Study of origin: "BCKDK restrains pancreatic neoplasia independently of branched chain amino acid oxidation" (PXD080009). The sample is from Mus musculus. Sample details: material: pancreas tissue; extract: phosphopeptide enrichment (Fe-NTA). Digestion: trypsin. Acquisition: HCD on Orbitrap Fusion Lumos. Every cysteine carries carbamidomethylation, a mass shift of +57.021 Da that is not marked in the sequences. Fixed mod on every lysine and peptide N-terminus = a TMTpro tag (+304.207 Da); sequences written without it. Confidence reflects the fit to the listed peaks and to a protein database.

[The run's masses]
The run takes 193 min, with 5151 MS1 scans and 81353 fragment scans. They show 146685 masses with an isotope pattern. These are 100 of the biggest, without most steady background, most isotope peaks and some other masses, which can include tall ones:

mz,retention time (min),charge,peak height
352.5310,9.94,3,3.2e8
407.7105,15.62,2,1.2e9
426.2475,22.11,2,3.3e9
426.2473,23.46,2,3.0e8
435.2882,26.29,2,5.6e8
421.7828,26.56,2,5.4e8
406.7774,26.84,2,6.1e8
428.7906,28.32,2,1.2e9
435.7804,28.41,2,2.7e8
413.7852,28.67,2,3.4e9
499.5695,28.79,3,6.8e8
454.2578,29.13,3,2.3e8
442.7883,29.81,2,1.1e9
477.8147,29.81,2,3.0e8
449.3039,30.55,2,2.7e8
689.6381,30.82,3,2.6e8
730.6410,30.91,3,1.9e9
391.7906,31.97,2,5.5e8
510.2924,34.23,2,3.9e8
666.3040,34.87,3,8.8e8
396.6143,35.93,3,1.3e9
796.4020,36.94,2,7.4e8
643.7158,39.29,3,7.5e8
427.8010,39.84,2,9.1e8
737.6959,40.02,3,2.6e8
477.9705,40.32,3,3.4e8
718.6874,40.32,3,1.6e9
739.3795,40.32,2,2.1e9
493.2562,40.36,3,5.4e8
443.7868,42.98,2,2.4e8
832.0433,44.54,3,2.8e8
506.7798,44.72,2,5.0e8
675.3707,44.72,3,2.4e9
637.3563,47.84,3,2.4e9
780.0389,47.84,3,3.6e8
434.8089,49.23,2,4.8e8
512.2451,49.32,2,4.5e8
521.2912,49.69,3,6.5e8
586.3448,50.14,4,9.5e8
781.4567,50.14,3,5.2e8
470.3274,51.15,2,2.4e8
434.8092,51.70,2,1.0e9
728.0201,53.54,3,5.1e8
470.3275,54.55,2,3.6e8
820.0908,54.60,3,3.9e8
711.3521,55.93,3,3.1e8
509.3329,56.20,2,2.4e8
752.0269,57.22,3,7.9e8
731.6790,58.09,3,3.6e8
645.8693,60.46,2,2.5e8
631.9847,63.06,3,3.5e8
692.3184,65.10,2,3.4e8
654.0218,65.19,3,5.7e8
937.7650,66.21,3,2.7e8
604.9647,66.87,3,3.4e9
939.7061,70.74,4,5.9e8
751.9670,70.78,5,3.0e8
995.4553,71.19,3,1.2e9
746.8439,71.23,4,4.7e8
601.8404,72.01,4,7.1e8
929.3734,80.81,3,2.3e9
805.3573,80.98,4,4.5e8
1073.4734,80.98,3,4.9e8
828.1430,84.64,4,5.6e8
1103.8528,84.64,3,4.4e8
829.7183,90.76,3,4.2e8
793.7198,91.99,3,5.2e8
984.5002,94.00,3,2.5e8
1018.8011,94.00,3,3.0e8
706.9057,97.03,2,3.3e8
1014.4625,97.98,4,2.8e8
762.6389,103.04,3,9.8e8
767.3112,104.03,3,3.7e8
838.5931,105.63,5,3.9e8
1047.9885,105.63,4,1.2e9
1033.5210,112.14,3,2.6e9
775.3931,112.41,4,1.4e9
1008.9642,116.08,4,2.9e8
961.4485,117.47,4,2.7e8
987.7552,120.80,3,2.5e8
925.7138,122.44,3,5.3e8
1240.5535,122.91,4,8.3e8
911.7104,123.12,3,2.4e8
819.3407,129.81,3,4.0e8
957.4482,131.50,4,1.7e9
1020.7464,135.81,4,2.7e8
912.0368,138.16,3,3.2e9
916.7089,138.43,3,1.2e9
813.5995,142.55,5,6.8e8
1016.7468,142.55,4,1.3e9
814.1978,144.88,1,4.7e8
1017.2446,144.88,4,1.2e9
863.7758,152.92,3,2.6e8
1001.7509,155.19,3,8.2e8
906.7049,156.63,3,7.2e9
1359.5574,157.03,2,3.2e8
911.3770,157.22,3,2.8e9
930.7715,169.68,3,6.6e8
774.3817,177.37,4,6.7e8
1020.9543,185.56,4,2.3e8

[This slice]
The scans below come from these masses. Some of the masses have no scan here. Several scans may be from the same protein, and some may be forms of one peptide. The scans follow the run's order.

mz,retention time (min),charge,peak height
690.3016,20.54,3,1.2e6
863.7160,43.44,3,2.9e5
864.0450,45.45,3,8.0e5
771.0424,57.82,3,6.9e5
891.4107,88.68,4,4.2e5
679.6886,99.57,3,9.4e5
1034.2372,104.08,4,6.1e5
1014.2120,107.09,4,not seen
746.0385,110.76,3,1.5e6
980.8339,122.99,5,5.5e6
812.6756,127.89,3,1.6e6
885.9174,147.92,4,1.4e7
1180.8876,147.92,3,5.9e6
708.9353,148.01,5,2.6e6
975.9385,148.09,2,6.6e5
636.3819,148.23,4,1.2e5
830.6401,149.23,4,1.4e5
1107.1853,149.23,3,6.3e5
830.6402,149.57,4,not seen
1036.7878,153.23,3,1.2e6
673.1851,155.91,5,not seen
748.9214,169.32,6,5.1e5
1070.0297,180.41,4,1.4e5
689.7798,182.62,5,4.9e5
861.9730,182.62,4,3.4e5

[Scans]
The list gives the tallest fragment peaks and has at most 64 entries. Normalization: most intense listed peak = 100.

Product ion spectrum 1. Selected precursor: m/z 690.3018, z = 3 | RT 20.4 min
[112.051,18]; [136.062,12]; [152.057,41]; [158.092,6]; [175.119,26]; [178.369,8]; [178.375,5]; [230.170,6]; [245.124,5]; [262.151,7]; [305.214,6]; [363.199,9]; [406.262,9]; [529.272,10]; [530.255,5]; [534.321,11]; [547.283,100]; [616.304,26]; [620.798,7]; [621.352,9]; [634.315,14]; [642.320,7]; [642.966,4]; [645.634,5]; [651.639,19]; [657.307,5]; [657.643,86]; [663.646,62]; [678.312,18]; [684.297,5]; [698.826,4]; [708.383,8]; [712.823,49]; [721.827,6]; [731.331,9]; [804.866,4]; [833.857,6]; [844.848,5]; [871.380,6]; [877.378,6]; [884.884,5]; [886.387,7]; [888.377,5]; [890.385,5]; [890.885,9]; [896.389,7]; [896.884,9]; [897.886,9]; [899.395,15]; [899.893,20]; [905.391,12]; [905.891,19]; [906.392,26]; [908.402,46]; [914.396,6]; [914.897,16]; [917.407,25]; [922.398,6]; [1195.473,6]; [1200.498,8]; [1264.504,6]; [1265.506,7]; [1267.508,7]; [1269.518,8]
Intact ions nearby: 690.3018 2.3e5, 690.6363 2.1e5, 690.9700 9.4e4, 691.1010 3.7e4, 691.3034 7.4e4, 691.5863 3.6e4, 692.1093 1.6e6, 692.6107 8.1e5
Likeliest peptide: TQSSSCERDS[+79.9663]PSTSR, high
Annotated peaks:
  175.12 y1+ +R
  262.15 y2+ +S
  363.20 y3+ +T
  547.28 y5+ +PS
  406.26 b1+ +T
  534.32 b2+ +Q
  621.35 b3+ +S
  708.38 b4+ +S
  620.80 b8++
  678.31 b9++ +D
  158.09 y1-NH3+
  245.12 y2-NH3+
  529.27 y5-H2O+
  530.26 y5-NH3+
  616.30 y6-H3PO4+
  731.33 y7-H3PO4+
  712.82 b10-H3PO4++
  804.87 b12-H3PO4++
  844.85 b12-H2O++
  657.64 precursor-H3PO4+++
  684.30 precursor-H2O+++
  305.21 intact tag

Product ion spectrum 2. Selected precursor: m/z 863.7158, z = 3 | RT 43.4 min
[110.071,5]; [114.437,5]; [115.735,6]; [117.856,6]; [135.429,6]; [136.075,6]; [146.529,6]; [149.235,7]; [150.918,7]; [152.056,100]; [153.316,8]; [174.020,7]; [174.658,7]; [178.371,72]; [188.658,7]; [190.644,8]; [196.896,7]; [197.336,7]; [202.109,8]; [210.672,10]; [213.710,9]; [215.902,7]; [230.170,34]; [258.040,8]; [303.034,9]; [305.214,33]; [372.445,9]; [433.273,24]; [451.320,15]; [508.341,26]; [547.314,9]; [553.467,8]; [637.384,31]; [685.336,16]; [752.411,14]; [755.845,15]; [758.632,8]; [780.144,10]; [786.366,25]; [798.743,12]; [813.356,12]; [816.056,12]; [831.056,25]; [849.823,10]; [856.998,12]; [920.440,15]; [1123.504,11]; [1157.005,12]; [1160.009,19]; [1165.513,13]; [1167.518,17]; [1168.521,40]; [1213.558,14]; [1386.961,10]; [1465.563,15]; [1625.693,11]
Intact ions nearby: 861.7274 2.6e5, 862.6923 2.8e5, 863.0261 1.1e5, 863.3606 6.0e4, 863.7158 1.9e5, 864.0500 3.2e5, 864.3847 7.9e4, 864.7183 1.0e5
Likeliest peptide: QNGSNDSDRYS[+79.9663]DNDEGK, fairly high; or QNGSNDS[+79.9663]DRYSDNDEGK, very low
Localization is not certain.
Annotated peaks (first sequence):
  451.32 y1+ +K
  508.34 y2+ +G
  637.38 y3+ +E
  752.41 y4+ +D
  433.27 b1+ +Q
  547.31 b2+ +N
  920.44 b6+
  1213.56 y8-H3PO4+
  685.34 y9-H3PO4++
  786.37 y11-H3PO4++
  755.85 b11-H3PO4++
  813.36 b12-H3PO4++
  831.06 precursor-H3PO4+++
  136.08 imm. Y
  305.21 intact tag

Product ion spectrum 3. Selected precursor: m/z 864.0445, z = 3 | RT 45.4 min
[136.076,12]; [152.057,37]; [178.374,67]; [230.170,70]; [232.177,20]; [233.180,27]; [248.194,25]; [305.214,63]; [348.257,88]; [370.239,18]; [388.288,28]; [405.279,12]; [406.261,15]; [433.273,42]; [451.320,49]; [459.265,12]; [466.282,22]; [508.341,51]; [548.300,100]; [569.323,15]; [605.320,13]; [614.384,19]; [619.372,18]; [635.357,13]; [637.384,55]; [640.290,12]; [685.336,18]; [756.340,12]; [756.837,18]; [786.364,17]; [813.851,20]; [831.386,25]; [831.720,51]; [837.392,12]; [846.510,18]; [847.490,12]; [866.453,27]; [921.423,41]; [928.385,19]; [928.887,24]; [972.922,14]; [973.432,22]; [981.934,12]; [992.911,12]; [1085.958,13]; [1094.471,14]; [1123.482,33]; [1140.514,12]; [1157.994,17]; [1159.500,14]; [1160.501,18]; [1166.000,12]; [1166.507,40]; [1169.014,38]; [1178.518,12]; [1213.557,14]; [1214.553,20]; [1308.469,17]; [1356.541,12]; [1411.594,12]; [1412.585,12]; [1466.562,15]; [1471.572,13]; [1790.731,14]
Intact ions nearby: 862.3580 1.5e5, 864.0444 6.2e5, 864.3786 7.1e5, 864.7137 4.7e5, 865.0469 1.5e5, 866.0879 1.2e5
Relative to scan 2, this peptide measures about 0.99 Da heavier. The peaks in common include scan 2's b1+, y1+, y2+ and y3+. Moved by the same mass: scan 2's b2+ to 548.30.
Likeliest peptide: QN[+0.9840]GS[+79.9663]NDSDRYSDNDEGK, medium
Annotated peaks:
  451.32 y1+ +K
  508.34 y2+ +G
  637.38 y3+ +E
  866.45 y5+ +ND
  433.27 b1+ +Q
  548.30 b2+ +N[+0.9840]
  605.32 b3+ +G
  619.37 y3-H2O+
  1213.56 y8-H2O+
  1214.55 y8-NH3+
  685.34 y9-H2O++
  786.36 y11-H2O++
  972.92 y15-H3PO4++
  756.34 b11-H3PO4++
  813.85 b12-H3PO4++
  928.39 b14-H3PO4++
  992.91 b15-H3PO4++
  405.28 a1+
  831.39 precursor-H3PO4+++
  136.08 imm. Y
  305.21 intact tag
  756.84 b11-H3PO4++ 13C
  831.72 precursor-H3PO4+++ 13C
  928.89 b14-H3PO4++ 13C
  973.43 y15-H3PO4++ 13C

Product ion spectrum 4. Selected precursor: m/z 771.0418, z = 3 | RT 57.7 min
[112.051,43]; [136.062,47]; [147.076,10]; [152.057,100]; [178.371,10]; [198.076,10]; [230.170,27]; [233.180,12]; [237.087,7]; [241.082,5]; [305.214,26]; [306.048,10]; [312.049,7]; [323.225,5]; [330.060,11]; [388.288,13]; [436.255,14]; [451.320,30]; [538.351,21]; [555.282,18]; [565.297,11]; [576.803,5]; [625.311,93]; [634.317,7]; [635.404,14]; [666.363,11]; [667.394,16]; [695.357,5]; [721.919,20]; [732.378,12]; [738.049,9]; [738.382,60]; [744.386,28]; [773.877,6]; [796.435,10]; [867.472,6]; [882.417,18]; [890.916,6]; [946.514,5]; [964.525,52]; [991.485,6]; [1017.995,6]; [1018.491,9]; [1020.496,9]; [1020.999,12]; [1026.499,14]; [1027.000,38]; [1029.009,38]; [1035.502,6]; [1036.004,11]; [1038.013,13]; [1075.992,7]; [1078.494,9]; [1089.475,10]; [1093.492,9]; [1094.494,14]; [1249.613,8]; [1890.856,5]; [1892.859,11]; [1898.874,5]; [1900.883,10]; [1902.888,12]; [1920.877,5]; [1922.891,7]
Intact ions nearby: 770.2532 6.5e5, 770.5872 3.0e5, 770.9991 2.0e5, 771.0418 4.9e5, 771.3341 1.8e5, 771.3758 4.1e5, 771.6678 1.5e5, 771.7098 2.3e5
Likeliest peptide: METSEARAS[+79.9663]PAEESK, high
Annotated peaks:
  451.32 y1+ +K
  538.35 y2+ +S
  667.39 y3+ +E
  796.44 y4+ +E
  867.47 y5+ +A
  964.53 y6+ +P
  436.26 b1+ +M
  565.30 b2+ +E
  882.42 b5+ +TSE
  555.28 b7++ +AR
  946.51 y6-H2O+
  666.36 y10-H3PO4++
  1249.61 b9-H3PO4+
  625.31 b9-H3PO4++
  773.88 b12-H3PO4++
  738.38 precursor-H3PO4+++
  305.21 intact tag

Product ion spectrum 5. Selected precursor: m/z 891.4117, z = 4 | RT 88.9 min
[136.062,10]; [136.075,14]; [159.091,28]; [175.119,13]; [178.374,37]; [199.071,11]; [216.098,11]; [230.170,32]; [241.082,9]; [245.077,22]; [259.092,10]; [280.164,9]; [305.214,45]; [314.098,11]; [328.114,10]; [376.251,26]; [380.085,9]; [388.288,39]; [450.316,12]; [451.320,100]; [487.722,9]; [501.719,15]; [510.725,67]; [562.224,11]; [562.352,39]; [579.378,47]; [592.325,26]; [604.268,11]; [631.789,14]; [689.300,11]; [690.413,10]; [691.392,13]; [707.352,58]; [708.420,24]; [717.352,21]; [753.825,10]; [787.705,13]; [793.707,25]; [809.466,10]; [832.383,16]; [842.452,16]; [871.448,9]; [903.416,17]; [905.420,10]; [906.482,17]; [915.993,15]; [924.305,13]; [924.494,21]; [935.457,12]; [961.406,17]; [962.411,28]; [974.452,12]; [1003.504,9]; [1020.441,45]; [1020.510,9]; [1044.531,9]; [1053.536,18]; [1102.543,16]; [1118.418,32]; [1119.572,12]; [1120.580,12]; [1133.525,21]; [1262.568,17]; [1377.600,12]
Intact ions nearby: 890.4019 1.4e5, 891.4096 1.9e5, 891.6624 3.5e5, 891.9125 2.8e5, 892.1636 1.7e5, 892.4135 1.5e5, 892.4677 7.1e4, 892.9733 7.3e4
Likeliest peptide: ASEDES[+79.9663]DLEDEEEKSQEDTEQK, high
Annotated peaks:
  451.32 y1+ +K
  579.38 y2+ +Q
  708.42 y3+ +E
  809.47 y4+ +T
  924.49 y5+ +D
  1053.54 y6+ +E
  1044.53 y12++
  376.25 b1+ +A
  592.33 b3+ +SE
  707.35 b4+ +D
  1118.42 b7+ +ES[+79.9663]D
  562.35 y2-NH3+
  690.41 y3-H2O+
  691.39 y3-NH3+
  906.48 y5-H2O+
  842.45 y9-NH3++
  905.42 b6-H3PO4+
  1020.44 b7-H3PO4+
  1133.53 b8-H3PO4+
  1262.57 b9-H3PO4+
  216.10 internal SQ
  241.08 internal EE-H2O
  245.08 internal ED
  259.09 internal EE
  305.21 intact tag

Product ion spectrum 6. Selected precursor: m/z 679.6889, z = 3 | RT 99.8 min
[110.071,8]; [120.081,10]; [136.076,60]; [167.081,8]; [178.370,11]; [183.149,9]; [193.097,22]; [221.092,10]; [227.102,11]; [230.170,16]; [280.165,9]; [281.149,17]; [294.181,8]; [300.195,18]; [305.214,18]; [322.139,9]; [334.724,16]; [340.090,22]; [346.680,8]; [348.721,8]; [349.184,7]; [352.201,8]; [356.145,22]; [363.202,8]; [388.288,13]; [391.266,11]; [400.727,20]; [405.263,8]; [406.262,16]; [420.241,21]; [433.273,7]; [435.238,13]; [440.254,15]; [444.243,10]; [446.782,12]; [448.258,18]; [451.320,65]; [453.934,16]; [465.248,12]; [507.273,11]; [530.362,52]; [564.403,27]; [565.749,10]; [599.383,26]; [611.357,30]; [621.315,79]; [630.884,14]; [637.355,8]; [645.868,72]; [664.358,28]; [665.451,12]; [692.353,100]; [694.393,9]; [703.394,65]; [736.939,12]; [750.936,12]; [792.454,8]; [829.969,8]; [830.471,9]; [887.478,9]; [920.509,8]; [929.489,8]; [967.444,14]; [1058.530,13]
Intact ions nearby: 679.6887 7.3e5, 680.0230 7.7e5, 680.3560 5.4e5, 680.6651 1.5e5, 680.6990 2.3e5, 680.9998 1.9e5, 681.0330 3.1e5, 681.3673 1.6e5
Likeliest peptide: DSNAPKS[+79.9663]PLTGYV, high
Annotated peaks:
  281.15 y2+ +YV
  420.24 b1+ +D
  507.27 b2+ +S
  621.32 b3+ +N
  692.35 b4+ +A
  611.36 b6++ +PK
  664.36 y9-H2O++
  645.87 b7-H3PO4++
  694.39 b8-H3PO4++
  750.94 b9-H3PO4++
  829.97 b11-H3PO4++
  322.14 internal TGY
  136.08 imm. Y
  305.21 intact tag
  830.47 b11-H3PO4++ 13C

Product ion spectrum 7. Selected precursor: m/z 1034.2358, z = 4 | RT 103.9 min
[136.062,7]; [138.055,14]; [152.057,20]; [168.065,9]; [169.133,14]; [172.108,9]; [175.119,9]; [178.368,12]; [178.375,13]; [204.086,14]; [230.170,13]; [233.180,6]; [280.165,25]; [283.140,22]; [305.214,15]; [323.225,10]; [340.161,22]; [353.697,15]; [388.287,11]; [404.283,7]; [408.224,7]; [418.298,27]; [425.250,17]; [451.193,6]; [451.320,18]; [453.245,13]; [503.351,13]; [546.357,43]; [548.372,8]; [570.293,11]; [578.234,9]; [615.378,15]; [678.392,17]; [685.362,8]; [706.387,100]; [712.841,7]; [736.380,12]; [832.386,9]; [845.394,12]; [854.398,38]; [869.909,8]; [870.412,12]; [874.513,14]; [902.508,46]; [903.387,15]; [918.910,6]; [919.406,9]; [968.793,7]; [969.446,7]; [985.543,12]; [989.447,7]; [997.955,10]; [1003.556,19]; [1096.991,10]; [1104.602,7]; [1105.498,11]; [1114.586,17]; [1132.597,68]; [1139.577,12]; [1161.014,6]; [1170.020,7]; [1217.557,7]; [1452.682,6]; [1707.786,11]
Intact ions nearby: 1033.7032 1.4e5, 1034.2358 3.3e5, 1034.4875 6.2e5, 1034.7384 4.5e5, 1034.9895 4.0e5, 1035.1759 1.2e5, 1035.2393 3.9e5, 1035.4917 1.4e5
Likeliest peptide: LQCPVTEPGQGILENTGTEPGETS[+79.9663]DKECNER, medium; or LQCPVTEPGQGILENTGTEPGET[+79.9663]SDKECNER, very low
Localization is not certain.
Annotated peaks (first sequence):
  175.12 y1+ +R
  578.23 y4+ +CNE
  1139.58 y6+ +KE
  570.29 y6++
  903.39 y12++
  418.30 b1+ +L
  546.36 b2+ +Q
  706.39 b3+ +C
  902.51 b5+ +PV
  1003.56 b6+ +T
  1132.60 b7+ +E
  712.84 y9-H3PO4++
  1707.79 y12-H3PO4+
  854.40 y12-H3PO4++
  969.45 y14-H3PO4++
  997.96 y15-H3PO4++
  1105.50 y17-H3PO4++
  1170.02 y18-H3PO4++
  1452.68 y24-H3PO4++
  985.54 b6-H2O+
  1114.59 b7-H2O+
  678.39 a3+
  874.51 a5+
  1104.60 a7+
  283.14 internal PGQ
  340.16 internal PGQG
  453.25 internal PGQGI
  305.21 intact tag

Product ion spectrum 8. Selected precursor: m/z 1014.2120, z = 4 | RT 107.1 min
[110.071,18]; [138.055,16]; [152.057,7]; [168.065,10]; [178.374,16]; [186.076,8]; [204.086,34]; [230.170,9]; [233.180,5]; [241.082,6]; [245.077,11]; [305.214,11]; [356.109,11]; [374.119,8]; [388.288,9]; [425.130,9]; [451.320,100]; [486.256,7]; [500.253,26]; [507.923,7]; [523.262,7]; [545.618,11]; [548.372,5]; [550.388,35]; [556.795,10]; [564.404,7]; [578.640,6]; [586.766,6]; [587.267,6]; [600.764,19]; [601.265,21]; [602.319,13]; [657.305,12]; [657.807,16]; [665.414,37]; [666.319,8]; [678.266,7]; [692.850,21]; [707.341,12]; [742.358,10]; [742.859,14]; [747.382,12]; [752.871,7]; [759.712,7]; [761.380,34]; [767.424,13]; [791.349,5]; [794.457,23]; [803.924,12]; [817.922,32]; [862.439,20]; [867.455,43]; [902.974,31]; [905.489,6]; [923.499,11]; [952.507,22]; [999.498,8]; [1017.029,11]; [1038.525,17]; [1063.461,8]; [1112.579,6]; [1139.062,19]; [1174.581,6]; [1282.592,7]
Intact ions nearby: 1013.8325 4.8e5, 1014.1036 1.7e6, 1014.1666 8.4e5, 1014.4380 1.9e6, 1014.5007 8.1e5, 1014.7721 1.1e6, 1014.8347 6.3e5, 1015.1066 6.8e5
Likeliest peptide: no confident match

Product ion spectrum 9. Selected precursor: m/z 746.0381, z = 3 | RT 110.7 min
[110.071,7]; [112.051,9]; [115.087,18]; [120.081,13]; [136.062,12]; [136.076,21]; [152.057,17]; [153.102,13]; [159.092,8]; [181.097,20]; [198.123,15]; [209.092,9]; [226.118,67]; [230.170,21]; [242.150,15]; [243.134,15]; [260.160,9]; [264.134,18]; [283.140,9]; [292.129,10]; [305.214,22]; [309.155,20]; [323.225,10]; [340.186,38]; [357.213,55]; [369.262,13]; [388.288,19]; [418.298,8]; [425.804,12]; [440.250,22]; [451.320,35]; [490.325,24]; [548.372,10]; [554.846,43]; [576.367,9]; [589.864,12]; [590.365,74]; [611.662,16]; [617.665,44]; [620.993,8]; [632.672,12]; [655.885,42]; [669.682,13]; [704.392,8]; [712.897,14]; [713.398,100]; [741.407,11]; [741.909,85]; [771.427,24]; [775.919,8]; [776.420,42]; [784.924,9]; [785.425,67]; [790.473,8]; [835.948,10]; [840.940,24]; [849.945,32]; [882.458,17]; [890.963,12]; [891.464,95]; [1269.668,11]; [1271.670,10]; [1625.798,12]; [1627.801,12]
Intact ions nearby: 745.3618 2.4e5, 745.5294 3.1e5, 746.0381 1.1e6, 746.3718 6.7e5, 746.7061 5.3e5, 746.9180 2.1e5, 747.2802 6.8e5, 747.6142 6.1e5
Likeliest peptide: KIEEAMDGSET[+79.9663]PQL, fairly high; or KIEEAMDGS[+79.9663]ETPQL, very low
Localization is not certain.
Annotated peaks (first sequence):
  260.16 y2+ +QL
  357.21 y3+ +P
  369.26 b1++ +K
  425.80 b2++ +I
  490.33 b3++ +E
  554.85 b4++ +E
  590.37 b5++ +A
  655.89 b6++ +M
  713.40 b7++ +D
  741.91 b8++ +G
  785.43 b9++ +S
  849.95 b10++ +E
  242.15 y2-H2O+
  243.13 y2-NH3+
  340.19 y3-NH3+
  440.25 y4-H3PO4+
  704.39 b7-H2O++
  776.42 b9-H2O++
  840.94 b10-H2O++
  891.46 b11-H3PO4++
  198.12 internal PQ-CO
  226.12 internal PQ
  305.21 intact tag

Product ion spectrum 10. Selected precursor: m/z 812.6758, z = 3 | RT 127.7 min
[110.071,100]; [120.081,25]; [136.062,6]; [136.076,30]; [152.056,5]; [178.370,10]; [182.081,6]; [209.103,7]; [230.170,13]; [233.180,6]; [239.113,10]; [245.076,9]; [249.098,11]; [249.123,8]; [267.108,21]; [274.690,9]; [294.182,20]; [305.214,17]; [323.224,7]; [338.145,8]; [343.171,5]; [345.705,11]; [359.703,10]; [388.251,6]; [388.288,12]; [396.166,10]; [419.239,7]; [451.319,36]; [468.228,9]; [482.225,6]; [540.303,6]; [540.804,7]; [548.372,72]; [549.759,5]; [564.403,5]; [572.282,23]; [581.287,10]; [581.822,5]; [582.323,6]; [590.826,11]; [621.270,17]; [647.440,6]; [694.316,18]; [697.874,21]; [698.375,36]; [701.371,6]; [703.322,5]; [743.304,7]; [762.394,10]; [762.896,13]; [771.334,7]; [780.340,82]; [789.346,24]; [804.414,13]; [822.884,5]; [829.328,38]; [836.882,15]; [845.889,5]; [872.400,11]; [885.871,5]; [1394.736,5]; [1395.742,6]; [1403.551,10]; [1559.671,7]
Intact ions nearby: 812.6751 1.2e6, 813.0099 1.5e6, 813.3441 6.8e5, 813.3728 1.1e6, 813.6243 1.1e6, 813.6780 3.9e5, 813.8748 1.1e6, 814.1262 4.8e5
Likeliest peptide: RGS[+79.9663]MFYDEDGDLAHEFY, high
Annotated peaks:
  182.08 y1+ +Y
  343.17 b3++ +RGS[+79.9663]
  482.23 b5++ +MF
  621.27 b7++ +YD
  743.30 b9++ +ED
  829.33 b11++ +GD
  885.87 b12++ +L
  294.18 b3-H3PO4++
  359.70 b4-H3PO4++
  572.28 b7-H3PO4++
  694.32 b9-H3PO4++
  1559.67 b11-H3PO4+
  780.34 b11-H3PO4++
  836.88 b12-H3PO4++
  872.40 b13-H3PO4++
  209.10 internal AH
  239.11 internal HE-CO
  245.08 internal DE
  249.10 internal HE-H2O
  267.11 internal HE
  338.15 internal AHE
  110.07 imm. H
  120.08 imm. F
  136.08 imm. Y
  305.21 intact tag

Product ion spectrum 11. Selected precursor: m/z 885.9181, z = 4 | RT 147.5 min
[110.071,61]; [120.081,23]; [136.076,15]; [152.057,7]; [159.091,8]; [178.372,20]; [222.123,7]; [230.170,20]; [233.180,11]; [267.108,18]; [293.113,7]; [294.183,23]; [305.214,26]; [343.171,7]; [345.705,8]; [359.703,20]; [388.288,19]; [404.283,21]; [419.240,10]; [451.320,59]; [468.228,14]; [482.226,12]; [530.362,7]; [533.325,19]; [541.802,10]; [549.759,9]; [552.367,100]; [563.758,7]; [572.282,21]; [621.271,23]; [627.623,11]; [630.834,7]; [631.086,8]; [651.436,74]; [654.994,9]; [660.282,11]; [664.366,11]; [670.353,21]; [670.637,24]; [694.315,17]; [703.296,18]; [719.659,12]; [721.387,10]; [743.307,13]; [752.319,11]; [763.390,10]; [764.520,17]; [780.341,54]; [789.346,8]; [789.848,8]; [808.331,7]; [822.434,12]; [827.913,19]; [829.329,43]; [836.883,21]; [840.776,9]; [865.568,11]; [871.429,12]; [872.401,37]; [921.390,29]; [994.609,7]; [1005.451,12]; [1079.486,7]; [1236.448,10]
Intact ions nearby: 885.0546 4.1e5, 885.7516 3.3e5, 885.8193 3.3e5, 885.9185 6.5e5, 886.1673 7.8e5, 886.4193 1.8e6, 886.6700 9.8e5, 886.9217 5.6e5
Against scan 10, the neutral mass is about 1104.64 Da heavier. Recurring here: that scan's b3++, b5++, b7++, b9++ and b11++.
Likeliest peptide: RGS[+79.9663]MFYDEDGDLAHEFYEETIVTK, high
Annotated peaks:
  451.32 y1+ +K
  552.37 y2+ +T
  651.44 y3+ +V
  764.52 y4+ +I
  865.57 y5+ +T
  994.61 y6+ +E
  343.17 b3++ +RGS[+79.9663]
  482.23 b5++ +MF
  563.76 b6++ +Y
  621.27 b7++ +D
  743.31 b9++ +ED
  829.33 b11++ +GD
  921.39 b13++ +LA
  660.28 b14+++ +H
  703.30 b15+++ +E
  752.32 b16+++ +F
  294.18 b3-H3PO4++
  359.70 b4-H3PO4++
  572.28 b7-H3PO4++
  694.32 b9-H3PO4++
  780.34 b11-H3PO4++
  836.88 b12-H3PO4++
  872.40 b13-H3PO4++
  1005.45 b15-H3PO4++
  267.11 internal HE
  293.11 internal YE
  110.07 imm. H
  120.08 imm. F
  136.08 imm. Y
  305.21 intact tag

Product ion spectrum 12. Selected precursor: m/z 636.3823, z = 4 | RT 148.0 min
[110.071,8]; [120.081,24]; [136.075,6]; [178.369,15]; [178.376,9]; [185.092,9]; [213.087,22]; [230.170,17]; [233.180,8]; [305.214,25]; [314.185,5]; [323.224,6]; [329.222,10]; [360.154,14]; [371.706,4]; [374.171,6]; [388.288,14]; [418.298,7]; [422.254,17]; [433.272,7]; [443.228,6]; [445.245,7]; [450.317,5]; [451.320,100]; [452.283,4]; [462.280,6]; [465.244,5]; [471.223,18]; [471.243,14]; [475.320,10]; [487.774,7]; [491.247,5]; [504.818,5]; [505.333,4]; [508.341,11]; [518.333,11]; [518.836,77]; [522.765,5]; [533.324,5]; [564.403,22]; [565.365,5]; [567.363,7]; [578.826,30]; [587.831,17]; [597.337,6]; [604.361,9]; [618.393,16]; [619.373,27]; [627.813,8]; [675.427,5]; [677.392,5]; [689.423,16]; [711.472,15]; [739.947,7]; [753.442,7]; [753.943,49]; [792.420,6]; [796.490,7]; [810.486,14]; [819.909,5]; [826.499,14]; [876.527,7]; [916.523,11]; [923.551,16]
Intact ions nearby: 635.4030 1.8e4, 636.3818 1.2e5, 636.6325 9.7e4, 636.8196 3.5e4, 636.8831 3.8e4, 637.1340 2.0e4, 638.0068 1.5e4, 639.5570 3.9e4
Likeliest peptide: GIEKPPFELPDFIK, high
Annotated peaks:
  451.32 y1+ +K
  564.40 y2+ +I
  711.47 y3+ +F
  826.50 y4+ +D
  923.55 y5+ +P
  462.28 y5++
  475.32 b2+ +GI
  604.36 b3+ +E
  518.84 b4++ +K
  567.36 b5++ +P
  689.42 b7++ +PF
  753.94 b8++ +E
  810.49 b9++ +L
  916.52 b11++ +PD
  185.09 internal PD-CO
  213.09 internal PD
  360.15 internal PDF
  374.17 internal PFE
  471.22 internal PPFE
  120.08 imm. F
  305.21 intact tag

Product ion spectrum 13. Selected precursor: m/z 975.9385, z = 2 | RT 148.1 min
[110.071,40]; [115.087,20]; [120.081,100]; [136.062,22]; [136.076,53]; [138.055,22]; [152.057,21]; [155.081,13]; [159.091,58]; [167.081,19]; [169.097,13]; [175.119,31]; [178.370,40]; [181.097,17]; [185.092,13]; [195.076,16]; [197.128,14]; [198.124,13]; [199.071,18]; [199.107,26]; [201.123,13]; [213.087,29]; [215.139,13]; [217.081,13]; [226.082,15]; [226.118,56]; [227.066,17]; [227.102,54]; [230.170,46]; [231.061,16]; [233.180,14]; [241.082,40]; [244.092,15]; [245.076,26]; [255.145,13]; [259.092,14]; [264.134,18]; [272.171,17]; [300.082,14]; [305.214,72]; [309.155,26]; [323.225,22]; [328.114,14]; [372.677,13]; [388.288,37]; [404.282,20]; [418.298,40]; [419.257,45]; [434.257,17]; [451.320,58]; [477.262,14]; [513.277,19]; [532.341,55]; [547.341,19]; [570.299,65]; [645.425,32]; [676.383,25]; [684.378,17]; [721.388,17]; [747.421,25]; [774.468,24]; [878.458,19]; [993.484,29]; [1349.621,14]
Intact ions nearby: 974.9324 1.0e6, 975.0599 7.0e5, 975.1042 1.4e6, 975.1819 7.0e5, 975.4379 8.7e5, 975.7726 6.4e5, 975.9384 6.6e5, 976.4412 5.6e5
Likeliest peptide: IEEAMDGSET[+79.9663]PQLF, medium; or IEEAMDGS[+79.9663]ETPQLF, very low
Localization is not certain.
Annotated peaks (first sequence):
  418.30 b1+ +I
  547.34 b2+ +E
  676.38 b3+ +E
  747.42 b4+ +A
  878.46 b5+ +M
  993.48 b6+ +D
  1349.62 b10-H3PO4+
  120.08 imm. F
  305.21 intact tag

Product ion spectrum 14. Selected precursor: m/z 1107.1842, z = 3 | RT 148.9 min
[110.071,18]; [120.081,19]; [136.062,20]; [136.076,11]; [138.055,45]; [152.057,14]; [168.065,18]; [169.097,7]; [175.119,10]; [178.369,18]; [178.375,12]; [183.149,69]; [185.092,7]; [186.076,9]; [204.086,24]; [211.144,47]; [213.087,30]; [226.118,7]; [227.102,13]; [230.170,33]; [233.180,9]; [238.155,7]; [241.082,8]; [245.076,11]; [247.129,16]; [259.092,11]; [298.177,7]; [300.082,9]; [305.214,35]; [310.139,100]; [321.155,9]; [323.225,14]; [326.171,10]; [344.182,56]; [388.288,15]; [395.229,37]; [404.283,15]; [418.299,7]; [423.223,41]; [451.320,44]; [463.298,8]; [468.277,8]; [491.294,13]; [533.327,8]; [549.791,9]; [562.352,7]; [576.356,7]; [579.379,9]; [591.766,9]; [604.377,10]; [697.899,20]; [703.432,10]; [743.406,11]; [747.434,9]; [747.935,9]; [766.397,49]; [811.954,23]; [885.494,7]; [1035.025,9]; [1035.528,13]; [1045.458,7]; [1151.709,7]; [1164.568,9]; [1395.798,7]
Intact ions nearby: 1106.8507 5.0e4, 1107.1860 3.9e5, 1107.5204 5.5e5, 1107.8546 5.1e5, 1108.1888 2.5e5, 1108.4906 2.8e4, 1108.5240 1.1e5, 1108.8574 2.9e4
Likeliest peptide: WIKDENVEFDS[+79.9663]DEEEPPDLPLD, high
Annotated peaks:
  247.13 y2+ +LD
  344.18 y3+ +P
  766.40 y7+
  491.29 b1+ +W
  604.38 b2+ +I
  1151.71 b4+ +KD
  576.36 b4++
  697.90 b6++ +EN
  747.43 b7++ +V
  811.95 b8++ +E
  885.49 b9++ +F
  326.17 y3-H2O+
  1035.03 b12-H3PO4++
  463.30 a1+
  310.14 internal PPD
  423.22 internal PPDL
  120.08 imm. F
  305.21 intact tag
  747.94 b7++ 13C
  1035.53 b12-H3PO4++ 13C

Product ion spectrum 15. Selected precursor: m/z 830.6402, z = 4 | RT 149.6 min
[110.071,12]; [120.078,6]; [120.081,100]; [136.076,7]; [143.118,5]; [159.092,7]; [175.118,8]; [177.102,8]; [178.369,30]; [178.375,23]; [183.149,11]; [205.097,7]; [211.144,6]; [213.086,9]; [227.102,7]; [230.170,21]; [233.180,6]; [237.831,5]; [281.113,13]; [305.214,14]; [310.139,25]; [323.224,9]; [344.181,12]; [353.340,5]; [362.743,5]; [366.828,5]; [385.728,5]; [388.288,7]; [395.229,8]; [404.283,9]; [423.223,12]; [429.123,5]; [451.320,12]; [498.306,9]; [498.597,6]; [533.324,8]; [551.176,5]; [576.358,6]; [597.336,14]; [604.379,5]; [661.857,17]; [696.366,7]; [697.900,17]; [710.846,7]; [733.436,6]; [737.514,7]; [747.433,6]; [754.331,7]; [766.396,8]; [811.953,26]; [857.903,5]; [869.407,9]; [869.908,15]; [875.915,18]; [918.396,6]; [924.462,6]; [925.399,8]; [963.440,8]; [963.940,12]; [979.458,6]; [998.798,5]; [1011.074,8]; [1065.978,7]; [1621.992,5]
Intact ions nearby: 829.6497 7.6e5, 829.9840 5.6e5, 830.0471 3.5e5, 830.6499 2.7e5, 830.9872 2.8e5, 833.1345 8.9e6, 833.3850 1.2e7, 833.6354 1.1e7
Same neutral mass as scan 14, in a different charge state. Shared peaks include scan 14's b2+, b4++, b6++, b7++, b8++, y3+ and y7+.
Likeliest peptide: WIKDENVEFDS[+79.9663]DEEEPPDLPLD, fairly high
Annotated peaks:
  344.18 y3+ +PLD
  766.40 y7+
  604.38 b2+ +WI
  576.36 b4++ +KD
  697.90 b6++ +EN
  747.43 b7++ +V
  811.95 b8++ +E
  310.14 internal PPD
  423.22 internal PPDL
  120.08 imm. F
  159.09 imm. W
  305.21 intact tag

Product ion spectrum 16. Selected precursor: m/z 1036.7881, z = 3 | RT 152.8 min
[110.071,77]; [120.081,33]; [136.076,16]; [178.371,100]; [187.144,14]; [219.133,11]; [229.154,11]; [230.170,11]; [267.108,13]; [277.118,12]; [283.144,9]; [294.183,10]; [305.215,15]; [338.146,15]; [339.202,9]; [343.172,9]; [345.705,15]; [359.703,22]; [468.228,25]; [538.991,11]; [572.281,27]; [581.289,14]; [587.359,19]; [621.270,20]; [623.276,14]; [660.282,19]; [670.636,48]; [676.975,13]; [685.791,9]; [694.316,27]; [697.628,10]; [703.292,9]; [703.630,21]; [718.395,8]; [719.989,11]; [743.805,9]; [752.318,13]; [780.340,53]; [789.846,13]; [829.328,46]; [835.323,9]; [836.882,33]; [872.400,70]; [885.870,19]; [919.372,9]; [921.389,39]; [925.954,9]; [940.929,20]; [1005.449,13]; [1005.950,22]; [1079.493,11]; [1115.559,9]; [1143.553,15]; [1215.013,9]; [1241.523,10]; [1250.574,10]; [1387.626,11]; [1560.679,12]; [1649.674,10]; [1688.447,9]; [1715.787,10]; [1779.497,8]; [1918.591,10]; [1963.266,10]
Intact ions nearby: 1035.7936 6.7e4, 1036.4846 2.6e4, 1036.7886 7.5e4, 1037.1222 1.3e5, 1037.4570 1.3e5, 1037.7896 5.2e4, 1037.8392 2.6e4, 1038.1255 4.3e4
Compared with scan 11, this peptide measures about 432.30 Da lighter. Shared peaks include scan 11's b3++, b7++, b11++ and b13++. Shifted by that mass: scan 11's y3+ to 219.13 (y2+ here).
Likeliest peptide: RGS[+79.9663]MFYDEDGDLAHEFYEETIVT, high
Annotated peaks:
  219.13 y2+ +VT
  343.17 b3++ +RGS[+79.9663]
  1241.52 b7+
  621.27 b7++
  685.79 b8++ +E
  829.33 b11++ +DGD
  885.87 b12++ +L
  921.39 b13++ +A
  587.36 b3-H3PO4+
  294.18 b3-H3PO4++
  718.40 b4-H3PO4+
  359.70 b4-H3PO4++
  1143.55 b7-H3PO4+
  572.28 b7-H3PO4++
  1387.63 b9-H3PO4+
  694.32 b9-H3PO4++
  780.34 b11-H3PO4++
  836.88 b12-H3PO4++
  872.40 b13-H3PO4++
  940.93 b14-H3PO4++
  1005.45 b15-H3PO4++
  267.11 internal HE
  277.12 internal EF
  338.15 internal AHE
  110.07 imm. H
  120.08 imm. F
  136.08 imm. Y
  305.22 intact tag
  1005.95 b15-H3PO4++ 13C

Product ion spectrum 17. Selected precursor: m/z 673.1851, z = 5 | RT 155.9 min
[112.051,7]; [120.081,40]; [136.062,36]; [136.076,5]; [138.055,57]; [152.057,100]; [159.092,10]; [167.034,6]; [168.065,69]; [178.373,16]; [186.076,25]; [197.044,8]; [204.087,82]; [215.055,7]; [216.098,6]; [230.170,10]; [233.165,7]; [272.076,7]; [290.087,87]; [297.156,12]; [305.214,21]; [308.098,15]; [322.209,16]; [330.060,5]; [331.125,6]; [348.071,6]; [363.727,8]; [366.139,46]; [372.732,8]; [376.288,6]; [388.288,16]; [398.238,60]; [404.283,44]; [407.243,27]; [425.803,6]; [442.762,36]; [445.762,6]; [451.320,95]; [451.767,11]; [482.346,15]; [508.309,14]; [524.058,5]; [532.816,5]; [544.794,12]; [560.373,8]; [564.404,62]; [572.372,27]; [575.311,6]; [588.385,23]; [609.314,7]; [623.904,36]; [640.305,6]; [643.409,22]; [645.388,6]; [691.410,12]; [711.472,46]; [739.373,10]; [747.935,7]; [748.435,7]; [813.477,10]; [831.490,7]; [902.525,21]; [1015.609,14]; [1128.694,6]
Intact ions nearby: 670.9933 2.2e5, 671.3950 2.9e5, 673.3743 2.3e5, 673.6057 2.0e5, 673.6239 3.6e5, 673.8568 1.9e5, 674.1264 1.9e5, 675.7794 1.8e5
Likeliest peptide: VPAATSAIITNDGIGINPAQTAGNVFLK, fairly high
Annotated peaks:
  451.32 y1+ +K
  564.40 y2+ +L
  711.47 y3+ +F
  404.28 b1+ +V
  572.37 b3+ +PA
  643.41 b4+ +A
  831.49 b6+ +TS
  902.53 b7+ +A
  1015.61 b8+ +I
  1128.69 b9+ +I
  813.48 b6-H2O+
  376.29 a1+
  297.16 internal PAQ
  331.13 internal TND
  398.24 internal IGIN
  120.08 imm. F
  305.21 intact tag

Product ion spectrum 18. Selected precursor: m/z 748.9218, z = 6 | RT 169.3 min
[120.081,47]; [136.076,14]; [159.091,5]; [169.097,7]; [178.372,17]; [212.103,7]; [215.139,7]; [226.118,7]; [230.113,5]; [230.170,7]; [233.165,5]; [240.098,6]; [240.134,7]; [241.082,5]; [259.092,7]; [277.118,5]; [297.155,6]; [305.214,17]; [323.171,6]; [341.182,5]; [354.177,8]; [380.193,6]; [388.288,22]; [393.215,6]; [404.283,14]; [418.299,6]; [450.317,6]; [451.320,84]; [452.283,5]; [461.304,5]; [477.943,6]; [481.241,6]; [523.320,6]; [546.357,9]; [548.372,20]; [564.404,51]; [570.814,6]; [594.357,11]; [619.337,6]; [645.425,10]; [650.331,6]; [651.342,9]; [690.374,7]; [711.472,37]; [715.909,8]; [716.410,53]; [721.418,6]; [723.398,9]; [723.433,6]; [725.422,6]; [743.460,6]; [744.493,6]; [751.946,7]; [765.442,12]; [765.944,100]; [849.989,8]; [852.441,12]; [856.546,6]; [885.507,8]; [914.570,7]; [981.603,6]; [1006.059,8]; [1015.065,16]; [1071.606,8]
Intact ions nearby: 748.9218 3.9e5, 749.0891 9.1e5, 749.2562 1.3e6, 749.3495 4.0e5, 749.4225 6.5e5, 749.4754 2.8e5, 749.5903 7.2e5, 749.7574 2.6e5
Compared with scan 17, this peptide measures about 1126.60 Da heavier. The peaks in common include that scan's y1+, y2+ and y3+.
Likeliest peptide: FAAEEFKVPAATSAIITNDGIGINPAQTAGNVFLK, fairly high
Annotated peaks:
  451.32 y1+ +K
  564.40 y2+ +L
  711.47 y3+ +F
  981.60 y6+ +GNV
  725.42 y11++
  452.28 b1+ +F
  523.32 b2+ +A
  594.36 b3+ +A
  723.40 b4+ +E
  852.44 b5+ +E
  716.41 b7++ +FK
  765.94 b8++ +V
  849.99 b10++ +PA
  885.51 b11++ +A
  1015.07 b14++ +TSA
  1071.61 b15++ +I
  1006.06 b14-H2O++
  169.10 internal PA
  212.10 internal NP
  215.14 internal IT
  230.11 internal QT
  240.13 internal PAA
  241.08 internal EE-H2O
  259.09 internal EE
  277.12 internal EF
  297.16 internal PAQ
  341.18 internal PAAT
  120.08 imm. F
  305.21 intact tag

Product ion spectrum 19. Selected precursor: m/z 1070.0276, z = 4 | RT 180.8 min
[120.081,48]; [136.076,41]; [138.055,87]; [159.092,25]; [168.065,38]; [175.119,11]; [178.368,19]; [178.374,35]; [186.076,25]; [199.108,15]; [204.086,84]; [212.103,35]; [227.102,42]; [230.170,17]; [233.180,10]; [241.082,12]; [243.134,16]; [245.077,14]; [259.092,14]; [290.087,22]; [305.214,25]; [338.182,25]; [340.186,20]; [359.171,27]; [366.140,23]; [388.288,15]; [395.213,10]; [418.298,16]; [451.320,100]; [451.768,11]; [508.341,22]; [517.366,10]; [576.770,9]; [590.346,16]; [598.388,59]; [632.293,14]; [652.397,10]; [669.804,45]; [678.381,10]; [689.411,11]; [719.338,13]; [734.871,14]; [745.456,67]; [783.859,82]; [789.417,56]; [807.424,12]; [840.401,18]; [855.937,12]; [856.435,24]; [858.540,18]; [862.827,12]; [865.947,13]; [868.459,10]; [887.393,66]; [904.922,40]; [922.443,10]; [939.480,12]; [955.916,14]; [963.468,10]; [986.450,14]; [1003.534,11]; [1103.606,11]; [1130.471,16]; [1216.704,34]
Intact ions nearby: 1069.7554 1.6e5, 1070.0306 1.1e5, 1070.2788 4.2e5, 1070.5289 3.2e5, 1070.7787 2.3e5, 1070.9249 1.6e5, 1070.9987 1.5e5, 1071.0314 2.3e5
Likeliest peptide: SRGS[+79.9663]DPPAADVEIEYVTEEPEIYEPNFIFFK, medium; or S[+79.9663]RGSDPPAADVEIEYVTEEPEIYEPNFIFFK, very low
Localization is not certain.
Annotated peaks (first sequence):
  451.32 y1+ +K
  598.39 y2+ +F
  745.46 y3+ +F
  858.54 y4+ +I
  1216.70 y7+ +PNF
  887.39 b5+
  576.77 b8++ +PPA
  669.80 b10++ +AD
  719.34 b11++ +V
  783.86 b12++ +E
  840.40 b13++ +I
  904.92 b14++ +E
  986.45 b15++ +Y
  789.42 b5-H3PO4+
  395.21 b5-H3PO4++
  734.87 b12-H3PO4++
  855.94 b14-H3PO4++
  199.11 internal EP-CO
  212.10 internal PN
  227.10 internal EP
  241.08 internal EE-H2O
  243.13 internal EI
  259.09 internal EE
  340.19 internal PEI
  359.17 internal PNF
  632.29 internal PEIYE
  120.08 imm. F
  136.08 imm. Y
  305.21 intact tag
  856.44 b14-H3PO4++ 13C

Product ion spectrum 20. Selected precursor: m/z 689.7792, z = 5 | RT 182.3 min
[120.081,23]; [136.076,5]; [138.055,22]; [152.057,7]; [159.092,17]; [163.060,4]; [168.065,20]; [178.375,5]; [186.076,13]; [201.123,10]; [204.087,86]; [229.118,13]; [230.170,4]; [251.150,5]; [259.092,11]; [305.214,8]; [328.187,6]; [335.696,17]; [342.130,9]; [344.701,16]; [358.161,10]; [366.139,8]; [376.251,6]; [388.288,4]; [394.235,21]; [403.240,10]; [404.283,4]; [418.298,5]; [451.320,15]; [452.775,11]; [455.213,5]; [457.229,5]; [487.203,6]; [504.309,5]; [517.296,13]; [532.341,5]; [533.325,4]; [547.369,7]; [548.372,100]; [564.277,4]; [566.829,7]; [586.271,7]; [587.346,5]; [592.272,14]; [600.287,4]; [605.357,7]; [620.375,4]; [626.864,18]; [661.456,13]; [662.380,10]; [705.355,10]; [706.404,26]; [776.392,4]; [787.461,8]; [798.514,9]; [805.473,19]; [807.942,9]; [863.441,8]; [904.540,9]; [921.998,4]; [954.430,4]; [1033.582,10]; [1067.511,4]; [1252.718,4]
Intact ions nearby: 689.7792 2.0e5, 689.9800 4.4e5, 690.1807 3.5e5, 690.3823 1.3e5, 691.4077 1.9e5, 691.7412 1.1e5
Likeliest peptide: AAGTTVVEVEEIVDIGSFAPEDIHIPK, high
Annotated peaks:
  451.32 y1+ +K
  548.37 y2+ +P
  661.46 y3+ +I
  798.51 y4+ +H
  1252.72 y8+
  626.86 y8++
  662.38 y9++ +A
  807.94 y12++ +GSF
  922.00 y14++ +DI
  376.25 b1+ +A
  504.31 b3+ +AG
  605.36 b4+ +T
  706.40 b5+ +T
  805.47 b6+ +V
  904.54 b7+ +V
  1033.58 b8+ +E
  587.35 b4-H2O+
  787.46 b6-H2O+
  328.19 internal VVE
  342.13 internal PED
  358.16 internal EVE
  455.21 internal PEDI
  457.23 internal VEVE
  487.20 internal EVEE
  592.27 internal PEDIH
  705.36 internal PEDIHI
  120.08 imm. F
  305.21 intact tag

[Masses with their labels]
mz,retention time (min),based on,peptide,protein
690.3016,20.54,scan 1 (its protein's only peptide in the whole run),TQSSSCERDS[+79.9663]PSTSR,Cask (rests on one peptide)
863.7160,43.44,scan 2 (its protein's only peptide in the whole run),QNGSNDSDRYS[+79.9663]DNDEGK (site uncertain),Tmpo (rests on one peptide)
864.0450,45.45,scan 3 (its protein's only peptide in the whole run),QN[+0.9840]GS[+79.9663]NDSDRYSDNDEGK (uncertain),"Tmpo, if the peptide is right (rests on one peptide)"
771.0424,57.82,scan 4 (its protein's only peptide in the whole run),METSEARAS[+79.9663]PAEESK,Otud3 (rests on one peptide)
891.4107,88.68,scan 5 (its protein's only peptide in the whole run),ASEDES[+79.9663]DLEDEEEKSQEDTEQK,Mcm3 (rests on one peptide)
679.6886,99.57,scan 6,DSNAPKS[+79.9663]PLTGYV,Hmg20a
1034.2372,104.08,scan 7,LQCPVTEPGQGILENTGTEPGETS[+79.9663]DKECNER (site uncertain),Sde2
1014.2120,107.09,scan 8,unlabelled,-
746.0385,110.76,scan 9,KIEEAMDGSET[+79.9663]PQL (site uncertain),Sf3b2
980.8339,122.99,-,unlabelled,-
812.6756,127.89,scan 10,RGS[+79.9663]MFYDEDGDLAHEFY,Tusc2
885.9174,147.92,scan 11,RGS[+79.9663]MFYDEDGDLAHEFYEETIVTK,Tusc2
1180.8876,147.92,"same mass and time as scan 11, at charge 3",RGS[+79.9663]MFYDEDGDLAHEFYEETIVTK,Tusc2
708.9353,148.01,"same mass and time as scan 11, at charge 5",RGS[+79.9663]MFYDEDGDLAHEFYEETIVTK,Tusc2
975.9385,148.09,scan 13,IEEAMDGSET[+79.9663]PQLF (uncertain),"Sf3b2, if the peptide is right"
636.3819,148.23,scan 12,GIEKPPFELPDFIK,Sf3b2
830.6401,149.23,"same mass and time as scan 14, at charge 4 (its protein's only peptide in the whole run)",WIKDENVEFDS[+79.9663]DEEEPPDLPLD,Scnm1 (rests on one peptide)
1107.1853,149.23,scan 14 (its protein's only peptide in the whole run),WIKDENVEFDS[+79.9663]DEEEPPDLPLD,Scnm1 (rests on one peptide)
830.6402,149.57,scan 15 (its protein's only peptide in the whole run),WIKDENVEFDS[+79.9663]DEEEPPDLPLD,Scnm1 (rests on one peptide)
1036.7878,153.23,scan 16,RGS[+79.9663]MFYDEDGDLAHEFYEETIVT,Tusc2
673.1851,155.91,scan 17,VPAATSAIITNDGIGINPAQTAGNVFLK,Ufm1
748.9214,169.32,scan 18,FAAEEFKVPAATSAIITNDGIGINPAQTAGNVFLK,Ufm1
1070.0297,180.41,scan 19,SRGS[+79.9663]DPPAADVEIEYVTEEPEIYEPNFIFFK (site uncertain),Sf3b2
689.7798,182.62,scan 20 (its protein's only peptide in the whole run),AAGTTVVEVEEIVDIGSFAPEDIHIPK,Oxct1 (rests on one peptide)
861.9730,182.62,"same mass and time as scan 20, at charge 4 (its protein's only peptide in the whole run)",AAGTTVVEVEEIVDIGSFAPEDIHIPK,Oxct1 (rests on one peptide)

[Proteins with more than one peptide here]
- Scans 9, 12 and 19: 3 peptides of Splicing factor 3B subunit 2 (Sf3b2, Q3UJB0). These scans cover residues 340-370, 499-512 and 753-766 of its 878 residues. Scan 13 may belong here too.
- Scans 10, 11 and 16: 3 peptides of Tumor suppressor candidate 2 (Tusc2, Q9WVF8). These scans cover residues 48-71 of its 110 residues.
- Scans 17 and 18: 2 peptides of Ubiquitin-fold modifier 1 (Ufm1, P61961). These scans cover residues 35-69 of its 85 residues.